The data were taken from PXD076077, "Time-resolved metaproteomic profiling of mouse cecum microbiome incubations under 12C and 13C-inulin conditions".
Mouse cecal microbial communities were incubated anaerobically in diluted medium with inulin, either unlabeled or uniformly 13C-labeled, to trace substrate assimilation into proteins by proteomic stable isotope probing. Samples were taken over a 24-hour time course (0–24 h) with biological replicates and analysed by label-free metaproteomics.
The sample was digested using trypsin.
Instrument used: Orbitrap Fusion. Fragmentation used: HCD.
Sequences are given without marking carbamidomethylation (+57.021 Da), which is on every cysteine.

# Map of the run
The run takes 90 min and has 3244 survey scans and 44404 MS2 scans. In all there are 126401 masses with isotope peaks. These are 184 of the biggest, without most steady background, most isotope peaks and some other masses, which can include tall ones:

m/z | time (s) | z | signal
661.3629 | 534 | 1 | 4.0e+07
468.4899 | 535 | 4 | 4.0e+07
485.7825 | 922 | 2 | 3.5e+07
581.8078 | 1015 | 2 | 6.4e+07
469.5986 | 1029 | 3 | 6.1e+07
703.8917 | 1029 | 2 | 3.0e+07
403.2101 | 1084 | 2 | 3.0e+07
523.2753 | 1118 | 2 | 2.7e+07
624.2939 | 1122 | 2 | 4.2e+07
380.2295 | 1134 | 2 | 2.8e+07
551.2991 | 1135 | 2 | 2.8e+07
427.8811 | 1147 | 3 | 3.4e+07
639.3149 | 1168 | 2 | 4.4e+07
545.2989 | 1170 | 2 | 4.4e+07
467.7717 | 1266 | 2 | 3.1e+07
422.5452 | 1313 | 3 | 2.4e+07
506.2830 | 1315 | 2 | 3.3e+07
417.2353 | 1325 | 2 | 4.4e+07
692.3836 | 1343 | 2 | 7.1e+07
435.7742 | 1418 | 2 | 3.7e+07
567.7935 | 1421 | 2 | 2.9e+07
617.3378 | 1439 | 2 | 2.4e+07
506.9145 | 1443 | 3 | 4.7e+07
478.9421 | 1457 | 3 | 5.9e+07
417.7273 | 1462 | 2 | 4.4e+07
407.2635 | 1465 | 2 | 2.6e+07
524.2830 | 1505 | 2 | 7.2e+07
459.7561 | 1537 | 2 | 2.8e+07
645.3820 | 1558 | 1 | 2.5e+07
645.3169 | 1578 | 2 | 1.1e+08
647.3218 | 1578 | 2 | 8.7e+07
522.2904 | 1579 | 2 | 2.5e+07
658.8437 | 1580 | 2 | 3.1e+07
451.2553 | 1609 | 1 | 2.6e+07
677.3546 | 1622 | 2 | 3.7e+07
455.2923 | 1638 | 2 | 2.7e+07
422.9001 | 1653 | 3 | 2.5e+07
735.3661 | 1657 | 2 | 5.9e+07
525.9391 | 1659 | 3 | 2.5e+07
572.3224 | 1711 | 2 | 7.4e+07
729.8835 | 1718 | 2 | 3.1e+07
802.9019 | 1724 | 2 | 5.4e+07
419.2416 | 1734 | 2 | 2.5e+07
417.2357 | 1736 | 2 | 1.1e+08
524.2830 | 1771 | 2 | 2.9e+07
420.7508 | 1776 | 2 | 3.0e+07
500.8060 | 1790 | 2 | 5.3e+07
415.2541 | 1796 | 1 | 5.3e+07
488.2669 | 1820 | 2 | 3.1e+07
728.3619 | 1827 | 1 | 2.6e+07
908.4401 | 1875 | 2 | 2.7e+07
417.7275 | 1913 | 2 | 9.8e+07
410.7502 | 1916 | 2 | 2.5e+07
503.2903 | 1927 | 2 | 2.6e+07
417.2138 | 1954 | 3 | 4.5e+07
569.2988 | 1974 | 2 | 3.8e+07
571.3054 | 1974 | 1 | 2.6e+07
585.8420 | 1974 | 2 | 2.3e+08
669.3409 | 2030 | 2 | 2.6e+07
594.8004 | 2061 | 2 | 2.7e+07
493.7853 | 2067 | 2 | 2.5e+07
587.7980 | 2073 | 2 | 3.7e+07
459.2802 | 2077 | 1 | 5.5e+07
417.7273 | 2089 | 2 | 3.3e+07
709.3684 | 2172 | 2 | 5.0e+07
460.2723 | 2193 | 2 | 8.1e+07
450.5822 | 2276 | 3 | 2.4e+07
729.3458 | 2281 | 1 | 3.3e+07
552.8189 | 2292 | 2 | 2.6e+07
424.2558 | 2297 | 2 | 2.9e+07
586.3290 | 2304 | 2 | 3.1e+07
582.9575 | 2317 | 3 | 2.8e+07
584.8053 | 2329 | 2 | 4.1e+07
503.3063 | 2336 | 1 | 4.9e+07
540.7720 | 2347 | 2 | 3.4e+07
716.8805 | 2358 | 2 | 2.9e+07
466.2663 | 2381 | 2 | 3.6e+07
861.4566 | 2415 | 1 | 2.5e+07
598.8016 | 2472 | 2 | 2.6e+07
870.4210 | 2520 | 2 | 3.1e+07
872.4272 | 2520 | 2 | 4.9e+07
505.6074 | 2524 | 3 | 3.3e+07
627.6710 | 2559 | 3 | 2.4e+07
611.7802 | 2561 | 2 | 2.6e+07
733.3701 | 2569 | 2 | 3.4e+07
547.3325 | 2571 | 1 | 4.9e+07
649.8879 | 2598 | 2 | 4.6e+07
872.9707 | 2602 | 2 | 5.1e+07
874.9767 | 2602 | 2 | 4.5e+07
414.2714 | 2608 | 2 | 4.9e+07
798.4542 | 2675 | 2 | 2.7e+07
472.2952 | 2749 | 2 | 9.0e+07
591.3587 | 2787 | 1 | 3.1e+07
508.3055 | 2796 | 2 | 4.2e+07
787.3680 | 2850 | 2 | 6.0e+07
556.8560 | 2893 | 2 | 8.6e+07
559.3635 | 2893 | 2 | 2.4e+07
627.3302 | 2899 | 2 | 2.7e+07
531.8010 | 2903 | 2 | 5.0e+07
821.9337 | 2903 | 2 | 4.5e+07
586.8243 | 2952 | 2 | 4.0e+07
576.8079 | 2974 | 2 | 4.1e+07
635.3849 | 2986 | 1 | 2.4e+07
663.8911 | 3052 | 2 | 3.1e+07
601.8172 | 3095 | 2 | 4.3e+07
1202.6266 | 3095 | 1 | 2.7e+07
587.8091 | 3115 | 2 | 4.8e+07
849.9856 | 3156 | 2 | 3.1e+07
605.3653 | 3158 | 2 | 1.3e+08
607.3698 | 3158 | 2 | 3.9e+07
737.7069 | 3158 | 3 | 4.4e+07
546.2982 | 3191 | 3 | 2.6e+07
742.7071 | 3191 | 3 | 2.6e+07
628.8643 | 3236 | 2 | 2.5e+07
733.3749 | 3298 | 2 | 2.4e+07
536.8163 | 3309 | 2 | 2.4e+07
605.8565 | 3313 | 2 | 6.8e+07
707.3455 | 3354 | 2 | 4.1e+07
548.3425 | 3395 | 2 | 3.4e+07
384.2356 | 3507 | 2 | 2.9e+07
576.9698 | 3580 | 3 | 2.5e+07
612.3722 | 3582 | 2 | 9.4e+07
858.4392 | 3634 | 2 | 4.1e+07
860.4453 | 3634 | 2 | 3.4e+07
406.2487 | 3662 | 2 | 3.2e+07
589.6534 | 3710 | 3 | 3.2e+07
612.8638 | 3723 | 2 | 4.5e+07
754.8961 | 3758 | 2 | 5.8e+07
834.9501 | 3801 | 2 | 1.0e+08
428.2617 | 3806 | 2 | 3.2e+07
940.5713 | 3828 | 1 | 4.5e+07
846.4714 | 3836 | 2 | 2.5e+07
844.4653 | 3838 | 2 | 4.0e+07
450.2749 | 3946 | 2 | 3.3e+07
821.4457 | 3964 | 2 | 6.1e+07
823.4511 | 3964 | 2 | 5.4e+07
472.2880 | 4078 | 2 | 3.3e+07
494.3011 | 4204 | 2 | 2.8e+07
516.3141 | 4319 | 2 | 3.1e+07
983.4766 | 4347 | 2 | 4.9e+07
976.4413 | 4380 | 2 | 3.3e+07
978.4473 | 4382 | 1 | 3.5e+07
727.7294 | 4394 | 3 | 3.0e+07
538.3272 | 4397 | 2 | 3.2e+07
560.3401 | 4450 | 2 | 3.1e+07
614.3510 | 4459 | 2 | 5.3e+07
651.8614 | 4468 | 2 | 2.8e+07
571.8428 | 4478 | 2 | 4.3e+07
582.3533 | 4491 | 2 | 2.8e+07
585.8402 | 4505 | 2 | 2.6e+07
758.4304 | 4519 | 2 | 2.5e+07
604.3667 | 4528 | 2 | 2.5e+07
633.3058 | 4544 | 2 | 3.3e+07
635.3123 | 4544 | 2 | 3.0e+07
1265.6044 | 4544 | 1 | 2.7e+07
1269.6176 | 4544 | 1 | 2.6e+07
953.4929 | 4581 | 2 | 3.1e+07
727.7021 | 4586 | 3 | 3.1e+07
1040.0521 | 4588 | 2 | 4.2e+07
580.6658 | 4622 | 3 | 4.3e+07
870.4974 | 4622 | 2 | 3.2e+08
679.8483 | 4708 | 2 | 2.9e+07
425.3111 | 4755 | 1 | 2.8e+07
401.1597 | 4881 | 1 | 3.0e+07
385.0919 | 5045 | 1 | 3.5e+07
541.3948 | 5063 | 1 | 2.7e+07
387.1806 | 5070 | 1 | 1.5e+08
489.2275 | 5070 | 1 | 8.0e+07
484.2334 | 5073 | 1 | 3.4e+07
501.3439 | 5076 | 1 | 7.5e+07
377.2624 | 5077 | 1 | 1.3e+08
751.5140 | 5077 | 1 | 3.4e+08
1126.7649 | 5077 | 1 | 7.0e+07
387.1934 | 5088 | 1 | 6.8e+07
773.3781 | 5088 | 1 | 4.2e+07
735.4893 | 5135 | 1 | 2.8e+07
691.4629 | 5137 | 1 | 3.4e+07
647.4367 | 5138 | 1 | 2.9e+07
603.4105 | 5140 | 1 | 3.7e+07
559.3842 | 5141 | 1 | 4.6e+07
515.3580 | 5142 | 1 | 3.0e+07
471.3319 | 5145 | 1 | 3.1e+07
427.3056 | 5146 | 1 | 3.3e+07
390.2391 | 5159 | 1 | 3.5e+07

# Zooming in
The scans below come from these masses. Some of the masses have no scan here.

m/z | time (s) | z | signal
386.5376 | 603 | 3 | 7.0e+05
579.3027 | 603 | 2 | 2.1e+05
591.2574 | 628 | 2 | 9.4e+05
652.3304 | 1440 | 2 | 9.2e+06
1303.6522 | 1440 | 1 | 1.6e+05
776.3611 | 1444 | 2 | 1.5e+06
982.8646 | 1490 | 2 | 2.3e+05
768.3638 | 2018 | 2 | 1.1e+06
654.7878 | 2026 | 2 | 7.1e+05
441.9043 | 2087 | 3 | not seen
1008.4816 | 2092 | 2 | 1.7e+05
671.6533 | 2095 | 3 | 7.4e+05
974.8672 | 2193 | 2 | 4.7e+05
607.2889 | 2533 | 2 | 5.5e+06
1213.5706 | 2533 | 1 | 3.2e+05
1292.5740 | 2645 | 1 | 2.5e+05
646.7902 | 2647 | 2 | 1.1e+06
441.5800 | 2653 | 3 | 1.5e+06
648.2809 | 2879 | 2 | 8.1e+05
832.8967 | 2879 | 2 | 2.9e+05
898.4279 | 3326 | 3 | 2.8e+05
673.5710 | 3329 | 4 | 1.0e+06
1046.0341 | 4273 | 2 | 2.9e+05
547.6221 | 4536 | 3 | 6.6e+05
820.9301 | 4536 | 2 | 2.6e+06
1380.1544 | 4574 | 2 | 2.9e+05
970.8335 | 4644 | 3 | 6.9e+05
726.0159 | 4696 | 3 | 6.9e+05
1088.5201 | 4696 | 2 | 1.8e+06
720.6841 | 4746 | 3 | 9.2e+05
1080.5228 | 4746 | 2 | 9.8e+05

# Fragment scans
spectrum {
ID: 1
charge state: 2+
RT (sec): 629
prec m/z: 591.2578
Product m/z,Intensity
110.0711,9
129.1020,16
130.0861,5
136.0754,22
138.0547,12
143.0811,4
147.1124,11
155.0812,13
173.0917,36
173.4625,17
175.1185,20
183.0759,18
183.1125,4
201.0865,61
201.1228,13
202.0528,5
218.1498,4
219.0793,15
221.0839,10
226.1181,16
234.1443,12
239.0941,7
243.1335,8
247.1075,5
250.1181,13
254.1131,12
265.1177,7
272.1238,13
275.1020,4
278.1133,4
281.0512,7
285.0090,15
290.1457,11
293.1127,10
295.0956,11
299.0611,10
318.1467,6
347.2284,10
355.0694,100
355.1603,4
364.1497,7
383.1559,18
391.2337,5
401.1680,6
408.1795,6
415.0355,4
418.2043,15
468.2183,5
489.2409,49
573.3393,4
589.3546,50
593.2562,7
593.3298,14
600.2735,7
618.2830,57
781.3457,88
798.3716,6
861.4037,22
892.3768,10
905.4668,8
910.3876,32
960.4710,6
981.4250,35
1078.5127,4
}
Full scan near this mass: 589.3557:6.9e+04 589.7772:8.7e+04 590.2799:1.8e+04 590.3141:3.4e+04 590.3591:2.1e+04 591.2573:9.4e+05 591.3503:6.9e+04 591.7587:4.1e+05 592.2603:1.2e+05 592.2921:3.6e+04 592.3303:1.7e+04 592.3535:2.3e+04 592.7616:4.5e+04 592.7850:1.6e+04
Possible peptides: {"EAAEYEAQDR": "secure"}
Annotated peaks: y1+ +R (175.1185); y2+ +D (290.1457); y3+ +Q (418.2043); y4+ +A (489.2409); y5+ +E (618.2830); y6+ +Y (781.3457); y7+ +E (910.3876); y8+ +A (981.4250); b2+ +EA (201.0865); b3+ +A (272.1238); b4+ +E (401.1680); y5-H2O+ (600.2735); b2-H2O+ (183.0759); b3-H2O+ (254.1131); b4-H2O+ (383.1559); a2+ (173.0917); int AA (143.0811); int EY-CO (265.1177); int EY-H2O (275.1020); int EY (293.1127); int AEY (364.1497); imm. Y (136.0754)

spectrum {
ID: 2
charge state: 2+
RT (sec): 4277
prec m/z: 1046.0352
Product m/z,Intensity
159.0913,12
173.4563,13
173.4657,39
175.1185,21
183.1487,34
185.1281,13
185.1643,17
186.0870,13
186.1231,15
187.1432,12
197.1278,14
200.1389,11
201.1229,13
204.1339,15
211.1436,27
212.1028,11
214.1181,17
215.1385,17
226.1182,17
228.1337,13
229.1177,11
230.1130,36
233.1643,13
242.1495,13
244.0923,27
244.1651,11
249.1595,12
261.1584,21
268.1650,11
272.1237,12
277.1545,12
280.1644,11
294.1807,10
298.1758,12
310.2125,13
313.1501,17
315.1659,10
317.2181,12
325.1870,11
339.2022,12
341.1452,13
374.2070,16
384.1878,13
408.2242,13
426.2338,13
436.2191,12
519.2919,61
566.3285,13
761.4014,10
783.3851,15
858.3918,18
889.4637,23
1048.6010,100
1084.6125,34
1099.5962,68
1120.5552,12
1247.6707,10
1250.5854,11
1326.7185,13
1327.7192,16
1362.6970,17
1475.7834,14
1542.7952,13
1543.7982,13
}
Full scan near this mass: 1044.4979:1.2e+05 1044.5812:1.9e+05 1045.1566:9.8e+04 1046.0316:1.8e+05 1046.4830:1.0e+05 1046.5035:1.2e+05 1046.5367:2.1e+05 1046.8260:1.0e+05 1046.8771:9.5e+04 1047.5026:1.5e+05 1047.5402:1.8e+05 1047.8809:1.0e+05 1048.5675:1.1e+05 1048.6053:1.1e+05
Possible peptides: {"TQTAFSEGGLPIGASLEDLGK": "probable"}
Annotated peaks: y2+ +GK (204.1339); y3+ +L (317.2181); y7+ (761.4014); y9+ +GA (889.4637); y11+ +PI (1099.5962); y14+ +GGL (1326.7185); y16+ +SE (1542.7952); b2+ +TQ (230.1130); y2-H2O+ (186.1231); b2-H2O+ (212.1028); b3-H2O+ (313.1501); b4-H2O+ (384.1878); y14+ isotope (1327.7192); y16+ isotope (1543.7982)

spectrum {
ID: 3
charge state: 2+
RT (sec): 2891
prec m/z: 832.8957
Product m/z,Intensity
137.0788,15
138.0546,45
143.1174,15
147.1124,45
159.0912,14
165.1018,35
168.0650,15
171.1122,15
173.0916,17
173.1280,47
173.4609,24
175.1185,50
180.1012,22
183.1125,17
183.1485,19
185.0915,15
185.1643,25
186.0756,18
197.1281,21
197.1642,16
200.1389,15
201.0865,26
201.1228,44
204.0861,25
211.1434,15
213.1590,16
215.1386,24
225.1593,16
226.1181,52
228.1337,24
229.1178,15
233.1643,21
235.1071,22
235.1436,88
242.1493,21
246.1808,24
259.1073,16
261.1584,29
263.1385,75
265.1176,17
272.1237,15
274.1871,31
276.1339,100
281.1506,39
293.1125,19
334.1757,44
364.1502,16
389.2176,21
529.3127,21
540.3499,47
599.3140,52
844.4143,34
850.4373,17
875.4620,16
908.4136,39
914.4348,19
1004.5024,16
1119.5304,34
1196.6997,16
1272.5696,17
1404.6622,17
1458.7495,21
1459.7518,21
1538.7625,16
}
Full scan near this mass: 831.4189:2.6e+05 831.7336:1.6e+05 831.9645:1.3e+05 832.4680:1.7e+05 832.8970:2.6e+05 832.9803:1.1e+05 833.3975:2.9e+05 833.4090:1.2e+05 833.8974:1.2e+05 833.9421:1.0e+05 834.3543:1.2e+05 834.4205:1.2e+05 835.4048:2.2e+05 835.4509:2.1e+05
Possible peptides: {"LM[Oxidation]DAVDEYIPTPER": "probable"}
Annotated peaks: y1+ +R (175.1185); y5+ (599.3140); y7+ +YI (875.4620); y8+ +E (1004.5024); y9+ +D (1119.5304); y12+ +DAV (1404.6622); b2-CH4SO+ (197.1281)

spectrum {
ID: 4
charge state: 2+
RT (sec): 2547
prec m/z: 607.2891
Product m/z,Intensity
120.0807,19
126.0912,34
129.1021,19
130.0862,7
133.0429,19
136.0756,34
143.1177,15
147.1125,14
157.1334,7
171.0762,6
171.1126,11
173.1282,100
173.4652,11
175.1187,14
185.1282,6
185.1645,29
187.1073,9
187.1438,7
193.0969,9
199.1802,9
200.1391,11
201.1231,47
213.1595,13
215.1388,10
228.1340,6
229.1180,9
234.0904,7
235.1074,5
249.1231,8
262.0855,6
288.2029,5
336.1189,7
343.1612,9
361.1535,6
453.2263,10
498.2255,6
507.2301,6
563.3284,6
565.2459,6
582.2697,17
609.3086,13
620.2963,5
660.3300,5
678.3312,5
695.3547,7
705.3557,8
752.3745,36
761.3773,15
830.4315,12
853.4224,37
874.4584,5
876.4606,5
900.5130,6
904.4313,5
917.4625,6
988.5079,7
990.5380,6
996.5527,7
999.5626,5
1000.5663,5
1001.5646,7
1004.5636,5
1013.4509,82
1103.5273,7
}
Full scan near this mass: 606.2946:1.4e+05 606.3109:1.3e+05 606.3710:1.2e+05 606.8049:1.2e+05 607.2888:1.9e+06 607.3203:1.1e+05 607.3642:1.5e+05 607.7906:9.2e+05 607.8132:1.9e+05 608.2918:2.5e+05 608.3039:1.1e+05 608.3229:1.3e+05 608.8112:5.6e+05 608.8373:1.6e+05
Possible peptides: {"TVCTGIEMFR": "secure"}
Annotated peaks: y1+ +R (175.1187); y3+ +MF (453.2263); y4+ +E (582.2697); y5+ +I (695.3547); y6+ +G (752.3745); y7+ +T (853.4224); y8+ +C (1013.4509); y8++ (507.2301); b2+ +TV (201.1231); b3+ +C (361.1535); y4-NH3+ (565.2459); y5-NH3+ (678.3312); y8-H2O++ (498.2255); a2+ (173.1282); int GI-CO (143.1177); int GI (171.1126); int CT-CO (234.0904); int CT (262.0855); imm. F (120.0807); imm. C(cam) (133.0429)

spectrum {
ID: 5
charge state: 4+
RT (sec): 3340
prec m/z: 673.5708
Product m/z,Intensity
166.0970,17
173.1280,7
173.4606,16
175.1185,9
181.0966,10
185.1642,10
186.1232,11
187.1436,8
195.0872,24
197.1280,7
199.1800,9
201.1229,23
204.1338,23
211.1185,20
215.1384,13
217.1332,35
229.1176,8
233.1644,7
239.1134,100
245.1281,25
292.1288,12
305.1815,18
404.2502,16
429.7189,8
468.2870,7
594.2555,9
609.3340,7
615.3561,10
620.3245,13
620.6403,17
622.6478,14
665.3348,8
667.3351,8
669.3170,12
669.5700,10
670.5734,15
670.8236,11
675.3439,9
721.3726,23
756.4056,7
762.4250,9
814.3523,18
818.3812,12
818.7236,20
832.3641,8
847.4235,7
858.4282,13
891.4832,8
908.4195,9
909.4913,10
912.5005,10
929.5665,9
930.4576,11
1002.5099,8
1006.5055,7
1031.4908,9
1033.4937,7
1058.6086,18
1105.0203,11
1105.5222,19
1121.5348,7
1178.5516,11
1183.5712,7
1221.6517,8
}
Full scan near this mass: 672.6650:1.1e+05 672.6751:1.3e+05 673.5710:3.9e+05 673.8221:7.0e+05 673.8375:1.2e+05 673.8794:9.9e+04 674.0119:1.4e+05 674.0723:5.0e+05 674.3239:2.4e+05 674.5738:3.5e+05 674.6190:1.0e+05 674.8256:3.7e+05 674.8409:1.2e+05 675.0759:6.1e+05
Possible peptides: {"HTPFFSDYRPQFYFHTTDVTGK": "secure"}
Annotated peaks: y2+ +GK (204.1338); y3+ +T (305.1815); y4+ +V (404.2502); y6+ +TD (620.3245); y7+ +T (721.3726); y8+ +H (858.4282); y8++ (429.7189); y15++ (930.4576); y15+++ (620.6403); y17++ +SD (1031.4908); y18++ +F (1105.0203); y19++ +F (1178.5516); b2+ +HT (239.1134); b7+ (832.3641); y2-H2O+ (186.1232); b7-H2O+ (814.3523); b14-H2O++ (908.4195); a2+ (211.1185); prec-NH3++++ (669.3170); int VT-CO (173.1280); int VT (201.1229); int PF-CO (217.1332); int PF (245.1281); int PFFSD (594.2555); prec-NH3++++ isotope (669.5700); y18++ isotope (1105.5222)

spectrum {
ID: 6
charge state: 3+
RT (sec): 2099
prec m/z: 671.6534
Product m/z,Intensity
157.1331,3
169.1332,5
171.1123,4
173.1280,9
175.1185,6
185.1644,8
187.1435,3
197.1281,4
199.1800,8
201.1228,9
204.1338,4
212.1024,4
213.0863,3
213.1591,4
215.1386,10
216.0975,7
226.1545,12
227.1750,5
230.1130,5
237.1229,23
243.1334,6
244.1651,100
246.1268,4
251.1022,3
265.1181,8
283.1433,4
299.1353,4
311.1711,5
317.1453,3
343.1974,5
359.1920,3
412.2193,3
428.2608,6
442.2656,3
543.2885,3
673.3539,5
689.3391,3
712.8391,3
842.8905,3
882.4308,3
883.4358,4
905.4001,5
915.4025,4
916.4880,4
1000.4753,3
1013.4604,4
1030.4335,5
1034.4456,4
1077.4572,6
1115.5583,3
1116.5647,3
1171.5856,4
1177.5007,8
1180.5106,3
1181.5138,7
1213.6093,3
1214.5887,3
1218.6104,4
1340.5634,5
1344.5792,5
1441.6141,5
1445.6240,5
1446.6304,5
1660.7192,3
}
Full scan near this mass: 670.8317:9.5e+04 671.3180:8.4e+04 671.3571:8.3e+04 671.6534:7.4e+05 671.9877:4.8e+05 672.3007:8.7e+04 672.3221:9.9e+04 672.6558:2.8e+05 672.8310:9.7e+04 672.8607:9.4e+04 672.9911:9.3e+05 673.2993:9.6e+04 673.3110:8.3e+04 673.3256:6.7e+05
Possible peptides: {"ISQTYFDENDDVKVDPK": "probable"}
Annotated peaks: y2+ +PK (244.1651); y3+ +D (359.1920); y14++ (842.8905); b2+ +IS (201.1228); y2-H2O+ (226.1545); b3-H2O+ (311.1711); b4-H2O+ (412.2193); a2+ (173.1280); int SQT-H2O (299.1353); int SQT (317.1453); int DVK (343.1974); int DVKV (442.2656)

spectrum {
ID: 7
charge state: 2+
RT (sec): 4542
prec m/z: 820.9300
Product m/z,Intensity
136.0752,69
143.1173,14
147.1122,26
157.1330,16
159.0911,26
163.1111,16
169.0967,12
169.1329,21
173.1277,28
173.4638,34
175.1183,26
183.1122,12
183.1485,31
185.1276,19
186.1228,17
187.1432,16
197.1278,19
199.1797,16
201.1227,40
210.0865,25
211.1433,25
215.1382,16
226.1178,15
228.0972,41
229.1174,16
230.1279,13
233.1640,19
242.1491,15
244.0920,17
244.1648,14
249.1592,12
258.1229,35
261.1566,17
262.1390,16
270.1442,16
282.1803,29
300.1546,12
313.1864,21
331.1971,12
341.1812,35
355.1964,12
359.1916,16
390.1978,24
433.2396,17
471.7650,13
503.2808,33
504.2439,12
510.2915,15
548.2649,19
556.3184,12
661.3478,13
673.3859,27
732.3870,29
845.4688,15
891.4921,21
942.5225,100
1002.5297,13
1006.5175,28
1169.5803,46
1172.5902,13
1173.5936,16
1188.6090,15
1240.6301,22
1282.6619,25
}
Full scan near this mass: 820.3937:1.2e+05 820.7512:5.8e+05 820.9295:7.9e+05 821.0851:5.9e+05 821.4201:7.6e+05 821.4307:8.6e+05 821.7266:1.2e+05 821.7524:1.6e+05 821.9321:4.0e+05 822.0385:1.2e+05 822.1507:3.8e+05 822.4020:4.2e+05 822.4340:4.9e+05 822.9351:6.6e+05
Possible peptides: {"ASSILYDAFGIIQDK": "secure"}
Annotated peaks: y1+ +K (147.1122); y2+ +D (262.1390); y3+ +Q (390.1978); y4+ +I (503.2808); y6+ +GI (673.3859); y8+ +AF (891.4921); y9+ +D (1006.5175); y10+ +Y (1169.5803); y11+ +L (1282.6619); b4+ (359.1916); b3-H2O+ (228.0972); b4-H2O+ (341.1812); a4+ (331.1971); imm. Y (136.0752)

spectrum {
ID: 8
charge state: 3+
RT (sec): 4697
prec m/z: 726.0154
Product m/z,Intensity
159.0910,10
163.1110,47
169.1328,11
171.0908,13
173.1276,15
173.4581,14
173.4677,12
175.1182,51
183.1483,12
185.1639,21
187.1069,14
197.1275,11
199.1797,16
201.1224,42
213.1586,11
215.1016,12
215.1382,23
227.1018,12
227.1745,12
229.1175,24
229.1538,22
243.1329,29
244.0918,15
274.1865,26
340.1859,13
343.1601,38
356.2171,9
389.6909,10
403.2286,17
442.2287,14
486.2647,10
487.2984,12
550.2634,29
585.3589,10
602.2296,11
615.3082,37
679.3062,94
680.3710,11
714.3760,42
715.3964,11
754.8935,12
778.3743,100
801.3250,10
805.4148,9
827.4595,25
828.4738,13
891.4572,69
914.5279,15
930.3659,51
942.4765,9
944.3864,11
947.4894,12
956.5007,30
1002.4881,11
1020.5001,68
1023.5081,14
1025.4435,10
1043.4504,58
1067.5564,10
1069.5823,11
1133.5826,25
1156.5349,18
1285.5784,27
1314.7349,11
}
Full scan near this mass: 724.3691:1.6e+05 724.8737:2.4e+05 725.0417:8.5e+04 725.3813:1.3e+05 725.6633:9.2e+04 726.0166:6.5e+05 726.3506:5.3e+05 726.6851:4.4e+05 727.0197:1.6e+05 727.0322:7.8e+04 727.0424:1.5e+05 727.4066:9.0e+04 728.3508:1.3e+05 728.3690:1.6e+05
Possible peptides: {"VDQVDDEELLELVEM[Oxidation]EVR": "secure"}
Annotated peaks: y1+ +R (175.1182); y2+ +V (274.1865); y3+ +E (403.2286); y4+ +M[Oxidation] (550.2634); y5+ +E (679.3062); y6+ +V (778.3743); y6++ (389.6909); y7+ +L (891.4572); y8+ +E (1020.5001); y9+ +L (1133.5826); b2+ +VD (215.1016); b3+ +Q (343.1601); b4+ +V (442.2287); b7+ +DDE (801.3250); b8+ +E (930.3659); b9+ +L (1043.4504); b10+ +L (1156.5349); b11+ +E (1285.5784); y4-CH4SO+ (486.2647); y5-CH4SO+ (615.3082); y6-CH4SO+ (714.3760); y7-CH4SO+ (827.4595); y8-CH4SO+ (956.5007); y8-H2O+ (1002.4881); y9-CH4SO+ (1069.5823); b9-H2O+ (1025.4435); a2+ (187.1069); int LV-CO (185.1639); int LL-CO (199.1797); int VE-CO (201.1224); int LV (213.1586); int EL-CO (215.1382); int LL (227.1745); int VE (229.1175); int EL (243.1329); int DQ (244.0918); int ELL (356.2171)

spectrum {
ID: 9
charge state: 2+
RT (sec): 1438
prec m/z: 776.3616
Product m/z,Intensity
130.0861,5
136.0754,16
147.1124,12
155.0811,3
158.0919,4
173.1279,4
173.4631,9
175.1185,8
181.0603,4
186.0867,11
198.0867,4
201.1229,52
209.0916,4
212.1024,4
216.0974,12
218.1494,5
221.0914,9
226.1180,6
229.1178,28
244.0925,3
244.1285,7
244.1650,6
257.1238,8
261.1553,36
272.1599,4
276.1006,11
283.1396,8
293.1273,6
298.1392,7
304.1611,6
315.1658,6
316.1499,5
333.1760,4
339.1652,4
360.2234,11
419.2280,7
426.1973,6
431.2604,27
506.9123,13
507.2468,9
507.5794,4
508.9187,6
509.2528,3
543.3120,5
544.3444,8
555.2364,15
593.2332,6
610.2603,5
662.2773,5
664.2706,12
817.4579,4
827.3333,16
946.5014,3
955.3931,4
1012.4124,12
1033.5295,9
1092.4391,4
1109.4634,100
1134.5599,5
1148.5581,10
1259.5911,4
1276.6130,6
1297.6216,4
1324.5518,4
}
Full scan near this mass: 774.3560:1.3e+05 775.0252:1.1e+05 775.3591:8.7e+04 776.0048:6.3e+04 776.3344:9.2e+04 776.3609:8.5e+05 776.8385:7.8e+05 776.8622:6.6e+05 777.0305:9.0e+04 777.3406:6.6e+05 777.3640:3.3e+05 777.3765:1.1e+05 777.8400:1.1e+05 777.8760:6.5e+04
Possible peptides: {"AGM[Oxidation]QDSECIIAVNK": "secure"}
Annotated peaks: y1+ +K (147.1124); y2+ +N (261.1553); y3+ +V (360.2234); y4+ +A (431.2604); y5+ +I (544.3444); y7+ +CI (817.4579); y8+ +E (946.5014); y9+ +S (1033.5295); y10+ +D (1148.5581); y11+ +Q (1276.6130); b3+ +AGM[Oxidation] (276.1006); y1-NH3+ (130.0861); y2-NH3+ (244.1285); y11-NH3+ (1259.5911); b3-CH4SO+ (212.1024)
Probable co-eluting peptide: DLSQPGQYACEER, 2+, precursor 776.84. Ions: y1+ (175.1185); b2+ (229.1178); y2+ (304.1611); b3+ (316.1499); y4+ (593.2332); y5+ (664.2706); y6+ (827.3333); y7+ (955.3931); y8+ (1012.4124); y9+ (1109.4634); y11+ (1324.5518)

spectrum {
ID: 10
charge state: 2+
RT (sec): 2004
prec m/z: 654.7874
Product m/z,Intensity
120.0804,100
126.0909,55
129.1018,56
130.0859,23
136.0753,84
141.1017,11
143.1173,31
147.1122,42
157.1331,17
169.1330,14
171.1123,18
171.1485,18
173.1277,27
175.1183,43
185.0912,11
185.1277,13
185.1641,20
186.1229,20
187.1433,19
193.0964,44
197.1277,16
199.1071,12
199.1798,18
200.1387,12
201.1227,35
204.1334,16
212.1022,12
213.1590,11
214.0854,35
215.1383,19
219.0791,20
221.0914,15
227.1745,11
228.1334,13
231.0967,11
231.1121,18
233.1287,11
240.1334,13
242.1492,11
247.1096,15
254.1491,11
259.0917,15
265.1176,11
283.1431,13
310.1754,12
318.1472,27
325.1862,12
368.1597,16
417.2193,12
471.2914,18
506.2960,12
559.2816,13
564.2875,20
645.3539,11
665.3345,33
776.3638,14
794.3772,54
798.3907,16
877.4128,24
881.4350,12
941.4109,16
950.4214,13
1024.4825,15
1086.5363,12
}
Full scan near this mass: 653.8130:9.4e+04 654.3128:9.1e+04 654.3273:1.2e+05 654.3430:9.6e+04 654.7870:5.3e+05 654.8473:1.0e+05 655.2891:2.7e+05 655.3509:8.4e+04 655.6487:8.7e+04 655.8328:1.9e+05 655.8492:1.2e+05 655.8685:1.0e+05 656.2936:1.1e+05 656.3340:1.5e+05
Possible peptides: {"GYFM[Oxidation]ETFNQR": "secure"}
Annotated peaks: y1+ +R (175.1183); y3+ +NQ (417.2193); y4+ +F (564.2875); y5+ +T (665.3345); y6+ +E (794.3772); y7+ +M[Oxidation] (941.4109); b2+ +GY (221.0914); b3+ +F (368.1597); y6-H2O+ (776.3638); y7-CH4SO+ (877.4128); y8-CH4SO+ (1024.4825); a2+ (193.0964); imm. F (120.0804); imm. Y (136.0753)

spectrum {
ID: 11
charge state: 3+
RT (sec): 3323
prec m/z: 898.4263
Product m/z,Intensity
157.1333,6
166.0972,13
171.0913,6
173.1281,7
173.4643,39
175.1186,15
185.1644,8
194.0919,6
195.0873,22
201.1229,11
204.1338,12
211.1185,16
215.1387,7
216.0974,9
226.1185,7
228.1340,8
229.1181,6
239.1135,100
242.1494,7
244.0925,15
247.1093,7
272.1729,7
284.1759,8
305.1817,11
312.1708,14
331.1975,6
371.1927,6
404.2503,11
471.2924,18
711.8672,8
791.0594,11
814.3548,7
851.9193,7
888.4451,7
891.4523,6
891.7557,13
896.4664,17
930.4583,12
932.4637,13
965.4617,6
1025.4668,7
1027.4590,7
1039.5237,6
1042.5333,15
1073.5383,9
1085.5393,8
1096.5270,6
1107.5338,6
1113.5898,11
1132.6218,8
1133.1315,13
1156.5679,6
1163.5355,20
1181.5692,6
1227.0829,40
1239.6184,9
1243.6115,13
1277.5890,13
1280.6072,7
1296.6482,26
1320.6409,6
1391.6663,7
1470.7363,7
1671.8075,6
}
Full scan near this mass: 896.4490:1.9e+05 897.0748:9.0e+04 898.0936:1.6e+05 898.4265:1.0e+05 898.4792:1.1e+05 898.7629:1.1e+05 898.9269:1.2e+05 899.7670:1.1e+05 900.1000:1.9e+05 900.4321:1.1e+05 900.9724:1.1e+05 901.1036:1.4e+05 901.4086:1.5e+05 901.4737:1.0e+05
Possible peptides: {"HTPFFSDYRPQFYFHTTDVTGK picked at isotope +2": "probable"}
Annotated peaks: y2+ +GK (204.1338); y3+ +T (305.1817); y4+ +V (404.2503); y15++ (930.4583); y20++ (1227.0829); b2+ +HT (239.1135); b7-H2O+ (814.3548); a2+ (211.1185); prec-H2O+++ (891.7557)

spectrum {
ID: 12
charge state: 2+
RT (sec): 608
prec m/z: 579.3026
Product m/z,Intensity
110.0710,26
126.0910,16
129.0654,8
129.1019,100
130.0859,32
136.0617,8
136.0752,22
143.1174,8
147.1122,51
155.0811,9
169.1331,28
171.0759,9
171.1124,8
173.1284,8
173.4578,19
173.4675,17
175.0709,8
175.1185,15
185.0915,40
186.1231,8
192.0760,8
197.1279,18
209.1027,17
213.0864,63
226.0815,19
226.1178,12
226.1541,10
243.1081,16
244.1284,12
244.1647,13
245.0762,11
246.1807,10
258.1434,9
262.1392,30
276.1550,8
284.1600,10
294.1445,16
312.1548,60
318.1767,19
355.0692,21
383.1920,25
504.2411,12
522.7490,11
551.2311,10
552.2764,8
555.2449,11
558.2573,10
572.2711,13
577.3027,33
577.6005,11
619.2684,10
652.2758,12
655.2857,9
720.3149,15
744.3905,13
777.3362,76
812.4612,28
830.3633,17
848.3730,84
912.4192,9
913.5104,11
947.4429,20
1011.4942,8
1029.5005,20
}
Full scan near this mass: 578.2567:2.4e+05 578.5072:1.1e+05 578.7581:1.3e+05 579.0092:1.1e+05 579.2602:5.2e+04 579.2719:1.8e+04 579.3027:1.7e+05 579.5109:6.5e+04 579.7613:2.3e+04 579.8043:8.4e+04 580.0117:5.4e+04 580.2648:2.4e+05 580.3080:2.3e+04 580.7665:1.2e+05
Possible peptides: {"KPGMPADNTVK": "probable"}
Annotated peaks: y1+ +K (147.1122); y2+ +V (246.1807); y7+ (744.3905); y10+ +PGM (1029.5005); b2+ +KP (226.1541); b9+ (912.4192); b10+ +V (1011.4942); y1-H2O+ (129.1019); y1-NH3+ (130.0859)

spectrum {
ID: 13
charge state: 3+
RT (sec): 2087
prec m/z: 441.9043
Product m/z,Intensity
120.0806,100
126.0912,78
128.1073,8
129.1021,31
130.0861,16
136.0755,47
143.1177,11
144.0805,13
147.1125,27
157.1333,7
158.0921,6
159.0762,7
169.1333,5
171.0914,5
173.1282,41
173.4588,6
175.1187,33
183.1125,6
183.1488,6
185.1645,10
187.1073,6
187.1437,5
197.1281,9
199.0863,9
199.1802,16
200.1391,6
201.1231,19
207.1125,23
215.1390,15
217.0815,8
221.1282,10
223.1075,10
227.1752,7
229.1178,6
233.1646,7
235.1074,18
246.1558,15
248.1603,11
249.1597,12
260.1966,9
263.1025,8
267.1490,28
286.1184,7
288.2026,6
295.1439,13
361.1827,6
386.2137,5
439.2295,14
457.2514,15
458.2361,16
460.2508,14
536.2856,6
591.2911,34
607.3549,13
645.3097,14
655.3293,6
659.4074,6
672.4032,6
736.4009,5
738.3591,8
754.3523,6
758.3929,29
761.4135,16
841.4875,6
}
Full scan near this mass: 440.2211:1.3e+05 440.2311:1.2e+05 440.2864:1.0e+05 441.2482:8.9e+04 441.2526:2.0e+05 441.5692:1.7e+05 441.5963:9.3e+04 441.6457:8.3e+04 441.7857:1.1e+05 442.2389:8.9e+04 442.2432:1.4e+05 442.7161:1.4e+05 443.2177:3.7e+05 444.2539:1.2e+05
Possible peptides: {"SIDFVSEKLER picked at isotope +1": "outside chance"}
Annotated peaks: y1+ +R (175.1187); y6+ (761.4135); b2+ +SI (201.1231); y1-NH3+ (158.0921); b2-H2O+ (183.1125); a2+ (173.1282); imm. F (120.0806)

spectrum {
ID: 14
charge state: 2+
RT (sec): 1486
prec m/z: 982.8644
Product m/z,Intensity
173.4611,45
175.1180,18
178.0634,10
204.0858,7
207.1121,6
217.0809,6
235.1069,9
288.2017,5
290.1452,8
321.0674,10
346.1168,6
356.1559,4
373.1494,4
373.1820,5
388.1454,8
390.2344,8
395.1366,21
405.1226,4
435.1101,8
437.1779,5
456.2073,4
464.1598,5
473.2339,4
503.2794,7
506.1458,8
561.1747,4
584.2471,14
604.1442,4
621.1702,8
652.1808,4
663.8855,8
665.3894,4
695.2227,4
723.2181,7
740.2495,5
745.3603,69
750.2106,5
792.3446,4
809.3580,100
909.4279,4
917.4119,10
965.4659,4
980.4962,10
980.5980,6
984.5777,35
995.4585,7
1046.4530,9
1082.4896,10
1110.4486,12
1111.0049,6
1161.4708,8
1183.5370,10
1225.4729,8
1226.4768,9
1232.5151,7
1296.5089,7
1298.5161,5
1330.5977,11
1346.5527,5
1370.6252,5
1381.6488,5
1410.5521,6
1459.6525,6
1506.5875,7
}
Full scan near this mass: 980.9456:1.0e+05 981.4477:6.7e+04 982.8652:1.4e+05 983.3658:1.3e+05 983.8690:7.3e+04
Possible peptides: {"YACCNADEGDPGAFM[Oxidation]DR": "secure"}
Annotated peaks: y1+ +R (175.1180); y2+ +D (290.1452); y3+ +M[Oxidation] (437.1779); y4+ +F (584.2471); y7+ +PGA (809.3580); y10+ +EGD (1110.4486); y11+ +D (1225.4729); y12+ +A (1296.5089); y13+ +N (1410.5521); b2+ +YA (235.1069); b3+ +C (395.1366); b6+ +CNA (740.2495); y3-CH4SO+ (373.1820); y7-CH4SO+ (745.3603); y9-CH4SO+ (917.4119); y10-CH4SO+ (1046.4530); y11-CH4SO+ (1161.4708); y12-CH4SO+ (1232.5151); y13-CH4SO+ (1346.5527); y14-CH4SO+ (1506.5875); b5-NH3+ (652.1808); b6-NH3+ (723.2181); a2+ (207.1121); int CNA (346.1168); int CCN (435.1101); int ACCN (506.1458); y11+ isotope (1226.4768)

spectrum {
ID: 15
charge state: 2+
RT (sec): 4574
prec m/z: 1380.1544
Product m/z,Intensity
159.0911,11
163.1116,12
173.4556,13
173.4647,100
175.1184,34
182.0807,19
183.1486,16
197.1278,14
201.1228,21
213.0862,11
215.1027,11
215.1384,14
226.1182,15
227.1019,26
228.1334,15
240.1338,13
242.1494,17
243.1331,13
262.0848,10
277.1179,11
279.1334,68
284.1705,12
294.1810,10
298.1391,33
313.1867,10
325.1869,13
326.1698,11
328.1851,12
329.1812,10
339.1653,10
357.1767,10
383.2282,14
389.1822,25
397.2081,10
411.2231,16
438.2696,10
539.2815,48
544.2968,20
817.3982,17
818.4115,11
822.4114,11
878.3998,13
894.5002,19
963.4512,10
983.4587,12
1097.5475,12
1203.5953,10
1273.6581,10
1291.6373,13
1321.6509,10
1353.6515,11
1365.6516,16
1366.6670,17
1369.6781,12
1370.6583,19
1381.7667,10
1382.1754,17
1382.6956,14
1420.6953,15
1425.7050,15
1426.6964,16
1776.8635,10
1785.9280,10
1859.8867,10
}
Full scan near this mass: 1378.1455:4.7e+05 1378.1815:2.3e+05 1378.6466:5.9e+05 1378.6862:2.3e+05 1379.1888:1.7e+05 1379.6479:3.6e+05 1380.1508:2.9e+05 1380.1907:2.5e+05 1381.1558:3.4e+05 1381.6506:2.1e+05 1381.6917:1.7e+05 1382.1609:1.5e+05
Possible peptides: {"EFFGSSQLSQFM[Oxidation]DQTNPLGELTHK picked at isotope +2": "uncertain", "PSVPWQRQM[Oxidation]DQPGDRYQTTGTHR picked at isotope +2": "outside chance"}
More than one sequence is compatible with the scan.
Annotated peaks (top candidate): y2+ +HK (284.1705); y8+ (894.5002); b2+ +EF (277.1179); b9+ (983.4587); b8-H2O+ (878.3998); prec-NH3++ (1370.6583)

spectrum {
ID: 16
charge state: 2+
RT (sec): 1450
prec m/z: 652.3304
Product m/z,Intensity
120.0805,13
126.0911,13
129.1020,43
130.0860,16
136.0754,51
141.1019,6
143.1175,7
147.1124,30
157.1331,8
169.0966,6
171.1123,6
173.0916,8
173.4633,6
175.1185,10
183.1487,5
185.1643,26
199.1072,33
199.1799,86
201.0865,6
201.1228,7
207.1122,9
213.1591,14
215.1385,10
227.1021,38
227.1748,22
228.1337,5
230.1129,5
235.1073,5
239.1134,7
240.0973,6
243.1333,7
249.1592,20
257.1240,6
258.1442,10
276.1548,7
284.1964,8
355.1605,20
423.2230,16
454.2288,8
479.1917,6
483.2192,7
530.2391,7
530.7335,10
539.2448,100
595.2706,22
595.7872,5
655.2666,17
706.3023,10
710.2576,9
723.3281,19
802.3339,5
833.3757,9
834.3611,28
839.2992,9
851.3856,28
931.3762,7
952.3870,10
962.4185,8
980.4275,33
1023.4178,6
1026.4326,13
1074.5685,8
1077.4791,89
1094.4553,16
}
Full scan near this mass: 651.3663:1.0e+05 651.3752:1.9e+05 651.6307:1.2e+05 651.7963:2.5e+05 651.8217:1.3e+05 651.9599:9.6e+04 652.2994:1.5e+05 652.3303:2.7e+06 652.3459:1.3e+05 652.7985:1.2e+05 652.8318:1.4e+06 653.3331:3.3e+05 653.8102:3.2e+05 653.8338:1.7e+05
Possible peptides: {"ILPEQQGDFEK": "secure"}
Annotated peaks: y1+ +K (147.1124); y2+ +E (276.1548); y3+ +F (423.2230); y5+ +GD (595.2706); y6+ +Q (723.3281); y7+ +Q (851.3856); y8+ +E (980.4275); y9+ +P (1077.4791); y9++ (539.2448); y10++ +L (595.7872); b2+ +IL (227.1748); y1-H2O+ (129.1020); y1-NH3+ (130.0860); y2-H2O+ (258.1442); y6-NH3+ (706.3023); y7-H2O+ (833.3757); y7-NH3+ (834.3611); y8-H2O+ (962.4185); y9-H2O++ (530.2391); y9-NH3++ (530.7335); a2+ (199.1799); int PE-CO (199.1072); int PE (227.1021); int QQ (257.1240); int PEQ (355.1605); int PEQQ (483.2192); int PEQQGD (655.2666); imm. F (120.0805)

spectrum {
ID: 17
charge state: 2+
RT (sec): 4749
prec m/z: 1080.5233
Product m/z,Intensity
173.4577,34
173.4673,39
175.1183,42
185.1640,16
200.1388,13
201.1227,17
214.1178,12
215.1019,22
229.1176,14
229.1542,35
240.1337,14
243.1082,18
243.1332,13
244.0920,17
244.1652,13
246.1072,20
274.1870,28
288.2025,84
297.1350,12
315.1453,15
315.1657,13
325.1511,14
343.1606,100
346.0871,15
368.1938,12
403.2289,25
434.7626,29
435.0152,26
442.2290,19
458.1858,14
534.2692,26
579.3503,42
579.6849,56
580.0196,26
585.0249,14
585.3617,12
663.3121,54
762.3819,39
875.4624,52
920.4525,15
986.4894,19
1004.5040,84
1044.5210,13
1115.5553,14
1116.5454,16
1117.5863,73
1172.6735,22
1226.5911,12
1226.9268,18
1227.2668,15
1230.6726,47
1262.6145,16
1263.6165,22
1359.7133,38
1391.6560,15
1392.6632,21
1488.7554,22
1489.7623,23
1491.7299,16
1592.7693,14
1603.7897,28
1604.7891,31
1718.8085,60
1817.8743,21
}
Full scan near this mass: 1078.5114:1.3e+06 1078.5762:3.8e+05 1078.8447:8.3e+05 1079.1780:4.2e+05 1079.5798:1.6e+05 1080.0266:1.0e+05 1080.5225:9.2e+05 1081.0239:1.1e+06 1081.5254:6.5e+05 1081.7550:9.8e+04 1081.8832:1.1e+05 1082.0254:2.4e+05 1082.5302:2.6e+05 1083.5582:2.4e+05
Compared with scan 8, the neutral mass is about 15.99 Da lighter. Shared peaks include scan 8's b2+, b3+, b4+, y1+, y2+ and y3+. Moved by the same mass: that scan's y4+ to 534.2692, y5+ to 663.3121, y6+ to 762.3819, y7+ to 875.4624, y8+ to 1004.5040.
Possible peptides: {"VDQVDDEELLELVEMEVR": "secure"}
Annotated peaks: y1+ +R (175.1183); y2+ +V (274.1870); y3+ +E (403.2289); y4+ +M (534.2692); y5+ +E (663.3121); y6+ +V (762.3819); y7+ +L (875.4624); y8+ +E (1004.5040); y9+ +L (1117.5863); y10+ +L (1230.6726); y11+ +E (1359.7133); y12+ +E (1488.7554); y13+ +D (1603.7897); y14+ +D (1718.8085); y15+ +V (1817.8743); b2+ +VD (215.1019); b3+ +Q (343.1606); b4+ +V (442.2290); y8-H2O+ (986.4894); b3-H2O+ (325.1511); a3+ (315.1657); int VE-CO (201.1227); int VE (229.1176); int EL (243.1332); int DQ (244.0920); int DQVD (458.1858); y12+ isotope (1489.7623); y13+ isotope (1604.7891)

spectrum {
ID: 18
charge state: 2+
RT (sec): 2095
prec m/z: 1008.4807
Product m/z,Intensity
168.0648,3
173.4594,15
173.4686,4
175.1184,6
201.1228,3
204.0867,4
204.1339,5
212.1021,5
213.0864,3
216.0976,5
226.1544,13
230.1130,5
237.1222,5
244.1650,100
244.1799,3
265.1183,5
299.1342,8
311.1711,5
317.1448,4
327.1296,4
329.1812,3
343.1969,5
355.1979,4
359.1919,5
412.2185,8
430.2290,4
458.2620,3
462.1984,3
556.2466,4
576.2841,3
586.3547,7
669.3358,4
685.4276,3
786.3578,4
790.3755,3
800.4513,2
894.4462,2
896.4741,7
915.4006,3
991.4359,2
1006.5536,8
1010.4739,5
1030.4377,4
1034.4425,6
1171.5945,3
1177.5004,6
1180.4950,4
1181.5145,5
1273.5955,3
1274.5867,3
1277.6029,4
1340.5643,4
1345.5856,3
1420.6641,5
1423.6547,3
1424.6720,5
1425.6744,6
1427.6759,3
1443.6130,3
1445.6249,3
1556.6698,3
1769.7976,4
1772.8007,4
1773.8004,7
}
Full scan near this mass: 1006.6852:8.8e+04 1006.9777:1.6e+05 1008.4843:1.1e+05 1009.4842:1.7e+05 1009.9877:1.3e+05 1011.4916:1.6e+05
Possible peptides: {"ISQTYFDENDDVKVDPK picked at isotope +3": "secure"}
Annotated peaks: y2+ +PK (244.1650); y3+ +D (359.1919); y4+ +V (458.2620); y5+ +K (586.3547); y6+ +V (685.4276); y7+ +D (800.4513); y11+ (1273.5955); y12+ +F (1420.6641); b2+ +IS (201.1228); b3+ +Q (329.1812); b4+ +T (430.2290); b15+ (1769.7976); y2-H2O+ (226.1544); b3-H2O+ (311.1711); b4-H2O+ (412.2185); int QT-H2O (212.1021); int DP (213.0864); int SQ (216.0976); int QT (230.1130); int TY-CO (237.1222); int TY (265.1183); int SQT-H2O (299.1342); int SQT (317.1448); int DVK (343.1969)

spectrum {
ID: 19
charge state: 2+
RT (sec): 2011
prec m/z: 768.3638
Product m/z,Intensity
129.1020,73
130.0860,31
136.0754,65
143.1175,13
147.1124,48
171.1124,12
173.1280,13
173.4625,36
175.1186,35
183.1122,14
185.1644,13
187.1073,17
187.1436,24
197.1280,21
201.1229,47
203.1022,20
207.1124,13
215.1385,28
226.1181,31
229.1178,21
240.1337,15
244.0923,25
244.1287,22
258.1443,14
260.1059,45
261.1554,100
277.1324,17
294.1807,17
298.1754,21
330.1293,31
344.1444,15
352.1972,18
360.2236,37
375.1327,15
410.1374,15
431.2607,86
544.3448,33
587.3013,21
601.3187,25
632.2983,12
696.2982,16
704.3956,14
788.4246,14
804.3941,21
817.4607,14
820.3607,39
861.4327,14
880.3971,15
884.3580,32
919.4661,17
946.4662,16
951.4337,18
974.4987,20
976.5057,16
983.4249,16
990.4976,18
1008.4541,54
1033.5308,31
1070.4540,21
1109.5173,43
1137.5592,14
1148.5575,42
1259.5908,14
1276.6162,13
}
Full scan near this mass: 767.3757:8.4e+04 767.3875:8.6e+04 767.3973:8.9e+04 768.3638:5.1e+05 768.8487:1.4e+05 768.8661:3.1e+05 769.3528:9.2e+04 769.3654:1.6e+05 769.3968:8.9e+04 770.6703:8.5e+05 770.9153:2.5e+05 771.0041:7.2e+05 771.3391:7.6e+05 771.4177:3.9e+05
Relative to scan 9, the neutral mass is about 16.00 Da lighter. Shared peaks include that scan's y2+, y3+, y4+, y5+, y7+, y9+, y10+ and y11+. Moved by the same mass: that scan's b3+ to 260.1059.
Possible peptides: {"AGMQDSECIIAVNK": "secure"}
Annotated peaks: y1+ +K (147.1124); y2+ +N (261.1554); y3+ +V (360.2236); y4+ +A (431.2607); y5+ +I (544.3448); y7+ +CI (817.4607); y9+ +SE (1033.5308); y10+ +D (1148.5575); y11+ +Q (1276.6162); b3+ +AGM (260.1059); y1-H2O+ (129.1020); y1-NH3+ (130.0860); y2-NH3+ (244.1287); y11-NH3+ (1259.5908); int MQD (375.1327)

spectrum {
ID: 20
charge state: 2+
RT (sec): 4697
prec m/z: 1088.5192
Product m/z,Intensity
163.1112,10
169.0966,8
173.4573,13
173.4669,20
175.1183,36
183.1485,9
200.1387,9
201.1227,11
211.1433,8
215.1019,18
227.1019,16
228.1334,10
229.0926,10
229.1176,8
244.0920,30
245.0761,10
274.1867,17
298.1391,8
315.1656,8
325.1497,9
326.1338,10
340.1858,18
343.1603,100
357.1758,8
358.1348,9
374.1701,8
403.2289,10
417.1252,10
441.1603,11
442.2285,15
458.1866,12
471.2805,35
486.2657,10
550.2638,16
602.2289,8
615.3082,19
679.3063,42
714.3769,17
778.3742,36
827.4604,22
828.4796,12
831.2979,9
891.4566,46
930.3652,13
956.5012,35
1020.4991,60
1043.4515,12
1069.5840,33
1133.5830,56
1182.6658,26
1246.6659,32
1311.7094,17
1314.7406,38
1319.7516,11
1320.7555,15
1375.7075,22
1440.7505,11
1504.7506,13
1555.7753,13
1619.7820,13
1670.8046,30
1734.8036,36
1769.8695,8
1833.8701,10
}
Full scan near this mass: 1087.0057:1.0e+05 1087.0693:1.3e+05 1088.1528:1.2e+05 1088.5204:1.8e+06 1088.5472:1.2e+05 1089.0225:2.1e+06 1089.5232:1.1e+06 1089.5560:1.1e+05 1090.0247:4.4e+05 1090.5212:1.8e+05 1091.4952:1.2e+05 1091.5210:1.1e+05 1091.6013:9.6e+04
Same neutral mass as scan 8, at another charge and at about the same time. Recurring here: that scan's y2+, y3+, y4+, y5+, y6+, y7+, y8+ and y9+.
Possible peptides: {"VDQVDDEELLELVEM[Oxidation]EVR": "secure"}
Annotated peaks: y1+ +R (175.1183); y2+ +V (274.1867); y3+ +E (403.2289); y4+ +M[Oxidation] (550.2638); y5+ +E (679.3063); y6+ +V (778.3742); y7+ +L (891.4566); y8+ +E (1020.4991); y9+ +L (1133.5830); y10+ +L (1246.6659); y11+ +E (1375.7075); y12+ +E (1504.7506); y13+ +D (1619.7820); y14+ +D (1734.8036); y15+ +V (1833.8701); b2+ +VD (215.1019); b3+ +Q (343.1603); b4+ +V (442.2285); b8+ (930.3652); b9+ +L (1043.4515); y4-CH4SO+ (486.2657); y5-CH4SO+ (615.3082); y6-CH4SO+ (714.3769); y7-CH4SO+ (827.4604); y8-CH4SO+ (956.5012); y9-CH4SO+ (1069.5840); y10-CH4SO+ (1182.6658); y11-CH4SO+ (1311.7094); y12-CH4SO+ (1440.7505); y13-CH4SO+ (1555.7753); y14-CH4SO+ (1670.8046); y15-CH4SO+ (1769.8695); b3-H2O+ (325.1497); b3-NH3+ (326.1338); a3+ (315.1656); int QV-CO (200.1387); int VE-CO (201.1227); int QV (228.1334); int VE (229.1176); int DQ (244.0920); int DE (245.0761); int DQVD (458.1866)

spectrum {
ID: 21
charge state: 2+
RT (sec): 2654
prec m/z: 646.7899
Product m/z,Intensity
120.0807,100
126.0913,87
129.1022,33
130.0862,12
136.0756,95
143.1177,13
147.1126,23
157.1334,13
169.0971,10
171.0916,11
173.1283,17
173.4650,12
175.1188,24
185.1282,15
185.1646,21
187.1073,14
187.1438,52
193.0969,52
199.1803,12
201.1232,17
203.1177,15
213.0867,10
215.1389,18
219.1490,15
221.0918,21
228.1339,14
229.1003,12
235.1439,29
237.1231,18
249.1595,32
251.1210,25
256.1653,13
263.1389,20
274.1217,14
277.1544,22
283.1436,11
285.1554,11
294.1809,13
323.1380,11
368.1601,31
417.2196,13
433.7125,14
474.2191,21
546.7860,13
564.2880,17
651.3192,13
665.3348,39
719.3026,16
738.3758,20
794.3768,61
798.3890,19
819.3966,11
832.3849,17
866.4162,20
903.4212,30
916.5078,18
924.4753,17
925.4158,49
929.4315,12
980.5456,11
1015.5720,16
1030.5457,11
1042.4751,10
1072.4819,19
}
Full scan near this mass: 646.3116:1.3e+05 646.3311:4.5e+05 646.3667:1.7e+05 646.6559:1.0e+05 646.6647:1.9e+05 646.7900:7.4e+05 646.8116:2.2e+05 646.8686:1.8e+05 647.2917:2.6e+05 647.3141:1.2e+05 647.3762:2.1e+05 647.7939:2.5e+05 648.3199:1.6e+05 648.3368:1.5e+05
Relative to scan 10, the neutral mass is about 16.00 Da lighter. Recurring here: that scan's b2+, b3+, y1+, y3+, y4+, y5+ and y6+. Moved by the same mass: scan 10's y7+ to 925.4158.
Possible peptides: {"GYFMETFNQR": "secure"}
Annotated peaks: y1+ +R (175.1188); y3+ +NQ (417.2196); y4+ +F (564.2880); y5+ +T (665.3348); y6+ +E (794.3768); y7+ +M (925.4158); y8+ +F (1072.4819); b2+ +GY (221.0918); b3+ +F (368.1601); a2+ (193.0969); imm. F (120.0807); imm. Y (136.0756)
Probable co-eluting peptide: AAMLAIMNPDDK, 2+, precursor 645.32. Ions: y1+ (147.1126); b3+ (274.1217); y4+ (474.2191); y6+ (719.3026); y7+ (832.3849); y8+ (903.4212)

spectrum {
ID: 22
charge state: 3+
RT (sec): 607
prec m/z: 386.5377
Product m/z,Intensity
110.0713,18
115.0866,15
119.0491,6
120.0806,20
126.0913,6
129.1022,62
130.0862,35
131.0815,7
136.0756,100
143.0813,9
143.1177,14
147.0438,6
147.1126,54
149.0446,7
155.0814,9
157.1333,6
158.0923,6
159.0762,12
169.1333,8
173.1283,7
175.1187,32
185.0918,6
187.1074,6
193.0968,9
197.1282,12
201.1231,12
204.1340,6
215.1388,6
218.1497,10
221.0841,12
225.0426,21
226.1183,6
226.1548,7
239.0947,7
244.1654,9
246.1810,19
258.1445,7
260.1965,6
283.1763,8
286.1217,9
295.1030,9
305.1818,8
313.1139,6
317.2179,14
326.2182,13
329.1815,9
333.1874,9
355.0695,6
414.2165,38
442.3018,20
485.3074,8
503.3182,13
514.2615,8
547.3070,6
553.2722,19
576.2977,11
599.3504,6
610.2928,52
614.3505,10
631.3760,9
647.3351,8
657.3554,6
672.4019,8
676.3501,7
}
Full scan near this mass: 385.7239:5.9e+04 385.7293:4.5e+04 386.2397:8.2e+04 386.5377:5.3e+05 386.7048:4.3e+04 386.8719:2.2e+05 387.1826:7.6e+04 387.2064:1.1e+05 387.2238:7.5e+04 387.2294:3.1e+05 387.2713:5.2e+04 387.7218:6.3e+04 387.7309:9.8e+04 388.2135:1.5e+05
The same neutral mass as scan 12, in a different charge state and at about the same time. The peaks in common include that scan's b2+, y1+ and y2+.
Possible peptides: {"KPGMPADNTVK": "secure"}
Annotated peaks: y1+ +K (147.1126); y2+ +V (246.1810); y5+ +DNT (576.2977); y6+ +A (647.3351); b2+ +KP (226.1548); b3+ +G (283.1763); b4+ +M (414.2165); y1-H2O+ (129.1022); y1-NH3+ (130.0862)

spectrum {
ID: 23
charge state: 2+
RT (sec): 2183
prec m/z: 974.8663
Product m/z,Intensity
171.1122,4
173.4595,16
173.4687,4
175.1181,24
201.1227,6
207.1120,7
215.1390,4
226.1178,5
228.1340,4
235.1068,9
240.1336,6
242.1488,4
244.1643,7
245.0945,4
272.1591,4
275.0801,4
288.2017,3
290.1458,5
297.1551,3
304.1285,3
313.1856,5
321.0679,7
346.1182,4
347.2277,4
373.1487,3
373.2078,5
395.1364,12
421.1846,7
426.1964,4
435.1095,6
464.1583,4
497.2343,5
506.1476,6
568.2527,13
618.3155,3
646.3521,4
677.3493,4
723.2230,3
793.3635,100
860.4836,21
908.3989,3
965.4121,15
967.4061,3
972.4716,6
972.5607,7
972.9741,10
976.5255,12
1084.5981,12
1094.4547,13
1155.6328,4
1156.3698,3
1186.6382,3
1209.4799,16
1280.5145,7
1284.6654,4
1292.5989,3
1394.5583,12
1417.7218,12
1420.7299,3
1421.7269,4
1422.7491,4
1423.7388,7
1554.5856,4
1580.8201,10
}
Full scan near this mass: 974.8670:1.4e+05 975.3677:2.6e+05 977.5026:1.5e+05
Relative to scan 14, this peptide measures about 16.00 Da lighter. Shared peaks include scan 14's b2+, b3+, y1+ and y2+. Shifted by that mass: scan 14's y3+ to 421.1846, y4+ to 568.2527, y7+ to 793.3635, y10+ to 1094.4547, y11+ to 1209.4799.
Possible peptides: {"YACCNADEGDPGAFMDR": "secure"}
Annotated peaks: y1+ +R (175.1181); y2+ +D (290.1458); y3+ +M (421.1846); y4+ +F (568.2527); y7+ +PGA (793.3635); y9+ +GD (965.4121); y10+ +E (1094.4547); y11+ +D (1209.4799); y12+ +A (1280.5145); y13+ +N (1394.5583); y14+ +C (1554.5856); b2+ +YA (235.1068); b3+ +C (395.1364); b10+ (1156.3698); b6-NH3+ (723.2230); a2+ (207.1120); int PGA (226.1178); int CN (275.0801); int CC (321.0679); int CNA (346.1182); int CCN (435.1095); int ACCN (506.1476)

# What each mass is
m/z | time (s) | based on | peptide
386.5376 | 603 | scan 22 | KPGMPADNTVK
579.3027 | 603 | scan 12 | KPGMPADNTVK
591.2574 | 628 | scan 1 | EAAEYEAQDR
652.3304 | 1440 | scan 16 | ILPEQQGDFEK
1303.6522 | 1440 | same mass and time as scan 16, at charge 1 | ILPEQQGDFEK
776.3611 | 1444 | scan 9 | AGM[Oxidation]QDSECIIAVNK
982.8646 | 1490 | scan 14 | YACCNADEGDPGAFM[Oxidation]DR
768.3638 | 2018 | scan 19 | AGMQDSECIIAVNK
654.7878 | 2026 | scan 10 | GYFM[Oxidation]ETFNQR
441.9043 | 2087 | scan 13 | SIDFVSEKLER picked at isotope +1 (only a guess)
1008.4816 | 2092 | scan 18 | ISQTYFDENDDVKVDPK picked at isotope +3
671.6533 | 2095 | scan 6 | ISQTYFDENDDVKVDPK
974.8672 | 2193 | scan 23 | YACCNADEGDPGAFMDR
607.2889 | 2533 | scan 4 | TVCTGIEMFR
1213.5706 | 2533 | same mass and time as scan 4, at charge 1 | TVCTGIEMFR
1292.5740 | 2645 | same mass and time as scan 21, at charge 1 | GYFMETFNQR
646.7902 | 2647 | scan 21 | GYFMETFNQR
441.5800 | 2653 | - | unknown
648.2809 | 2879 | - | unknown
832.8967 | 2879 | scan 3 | LM[Oxidation]DAVDEYIPTPER
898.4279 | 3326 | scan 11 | HTPFFSDYRPQFYFHTTDVTGK picked at isotope +2
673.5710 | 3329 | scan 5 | HTPFFSDYRPQFYFHTTDVTGK
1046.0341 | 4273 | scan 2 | TQTAFSEGGLPIGASLEDLGK
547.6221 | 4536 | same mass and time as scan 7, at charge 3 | ASSILYDAFGIIQDK
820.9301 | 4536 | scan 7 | ASSILYDAFGIIQDK
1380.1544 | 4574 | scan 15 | EFFGSSQLSQFM[Oxidation]DQTNPLGELTHK picked at isotope +2 (uncertain)
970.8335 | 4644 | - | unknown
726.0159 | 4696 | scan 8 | VDQVDDEELLELVEM[Oxidation]EVR
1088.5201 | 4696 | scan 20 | VDQVDDEELLELVEM[Oxidation]EVR
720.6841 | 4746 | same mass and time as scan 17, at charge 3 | VDQVDDEELLELVEMEVR
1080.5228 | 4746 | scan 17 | VDQVDDEELLELVEMEVR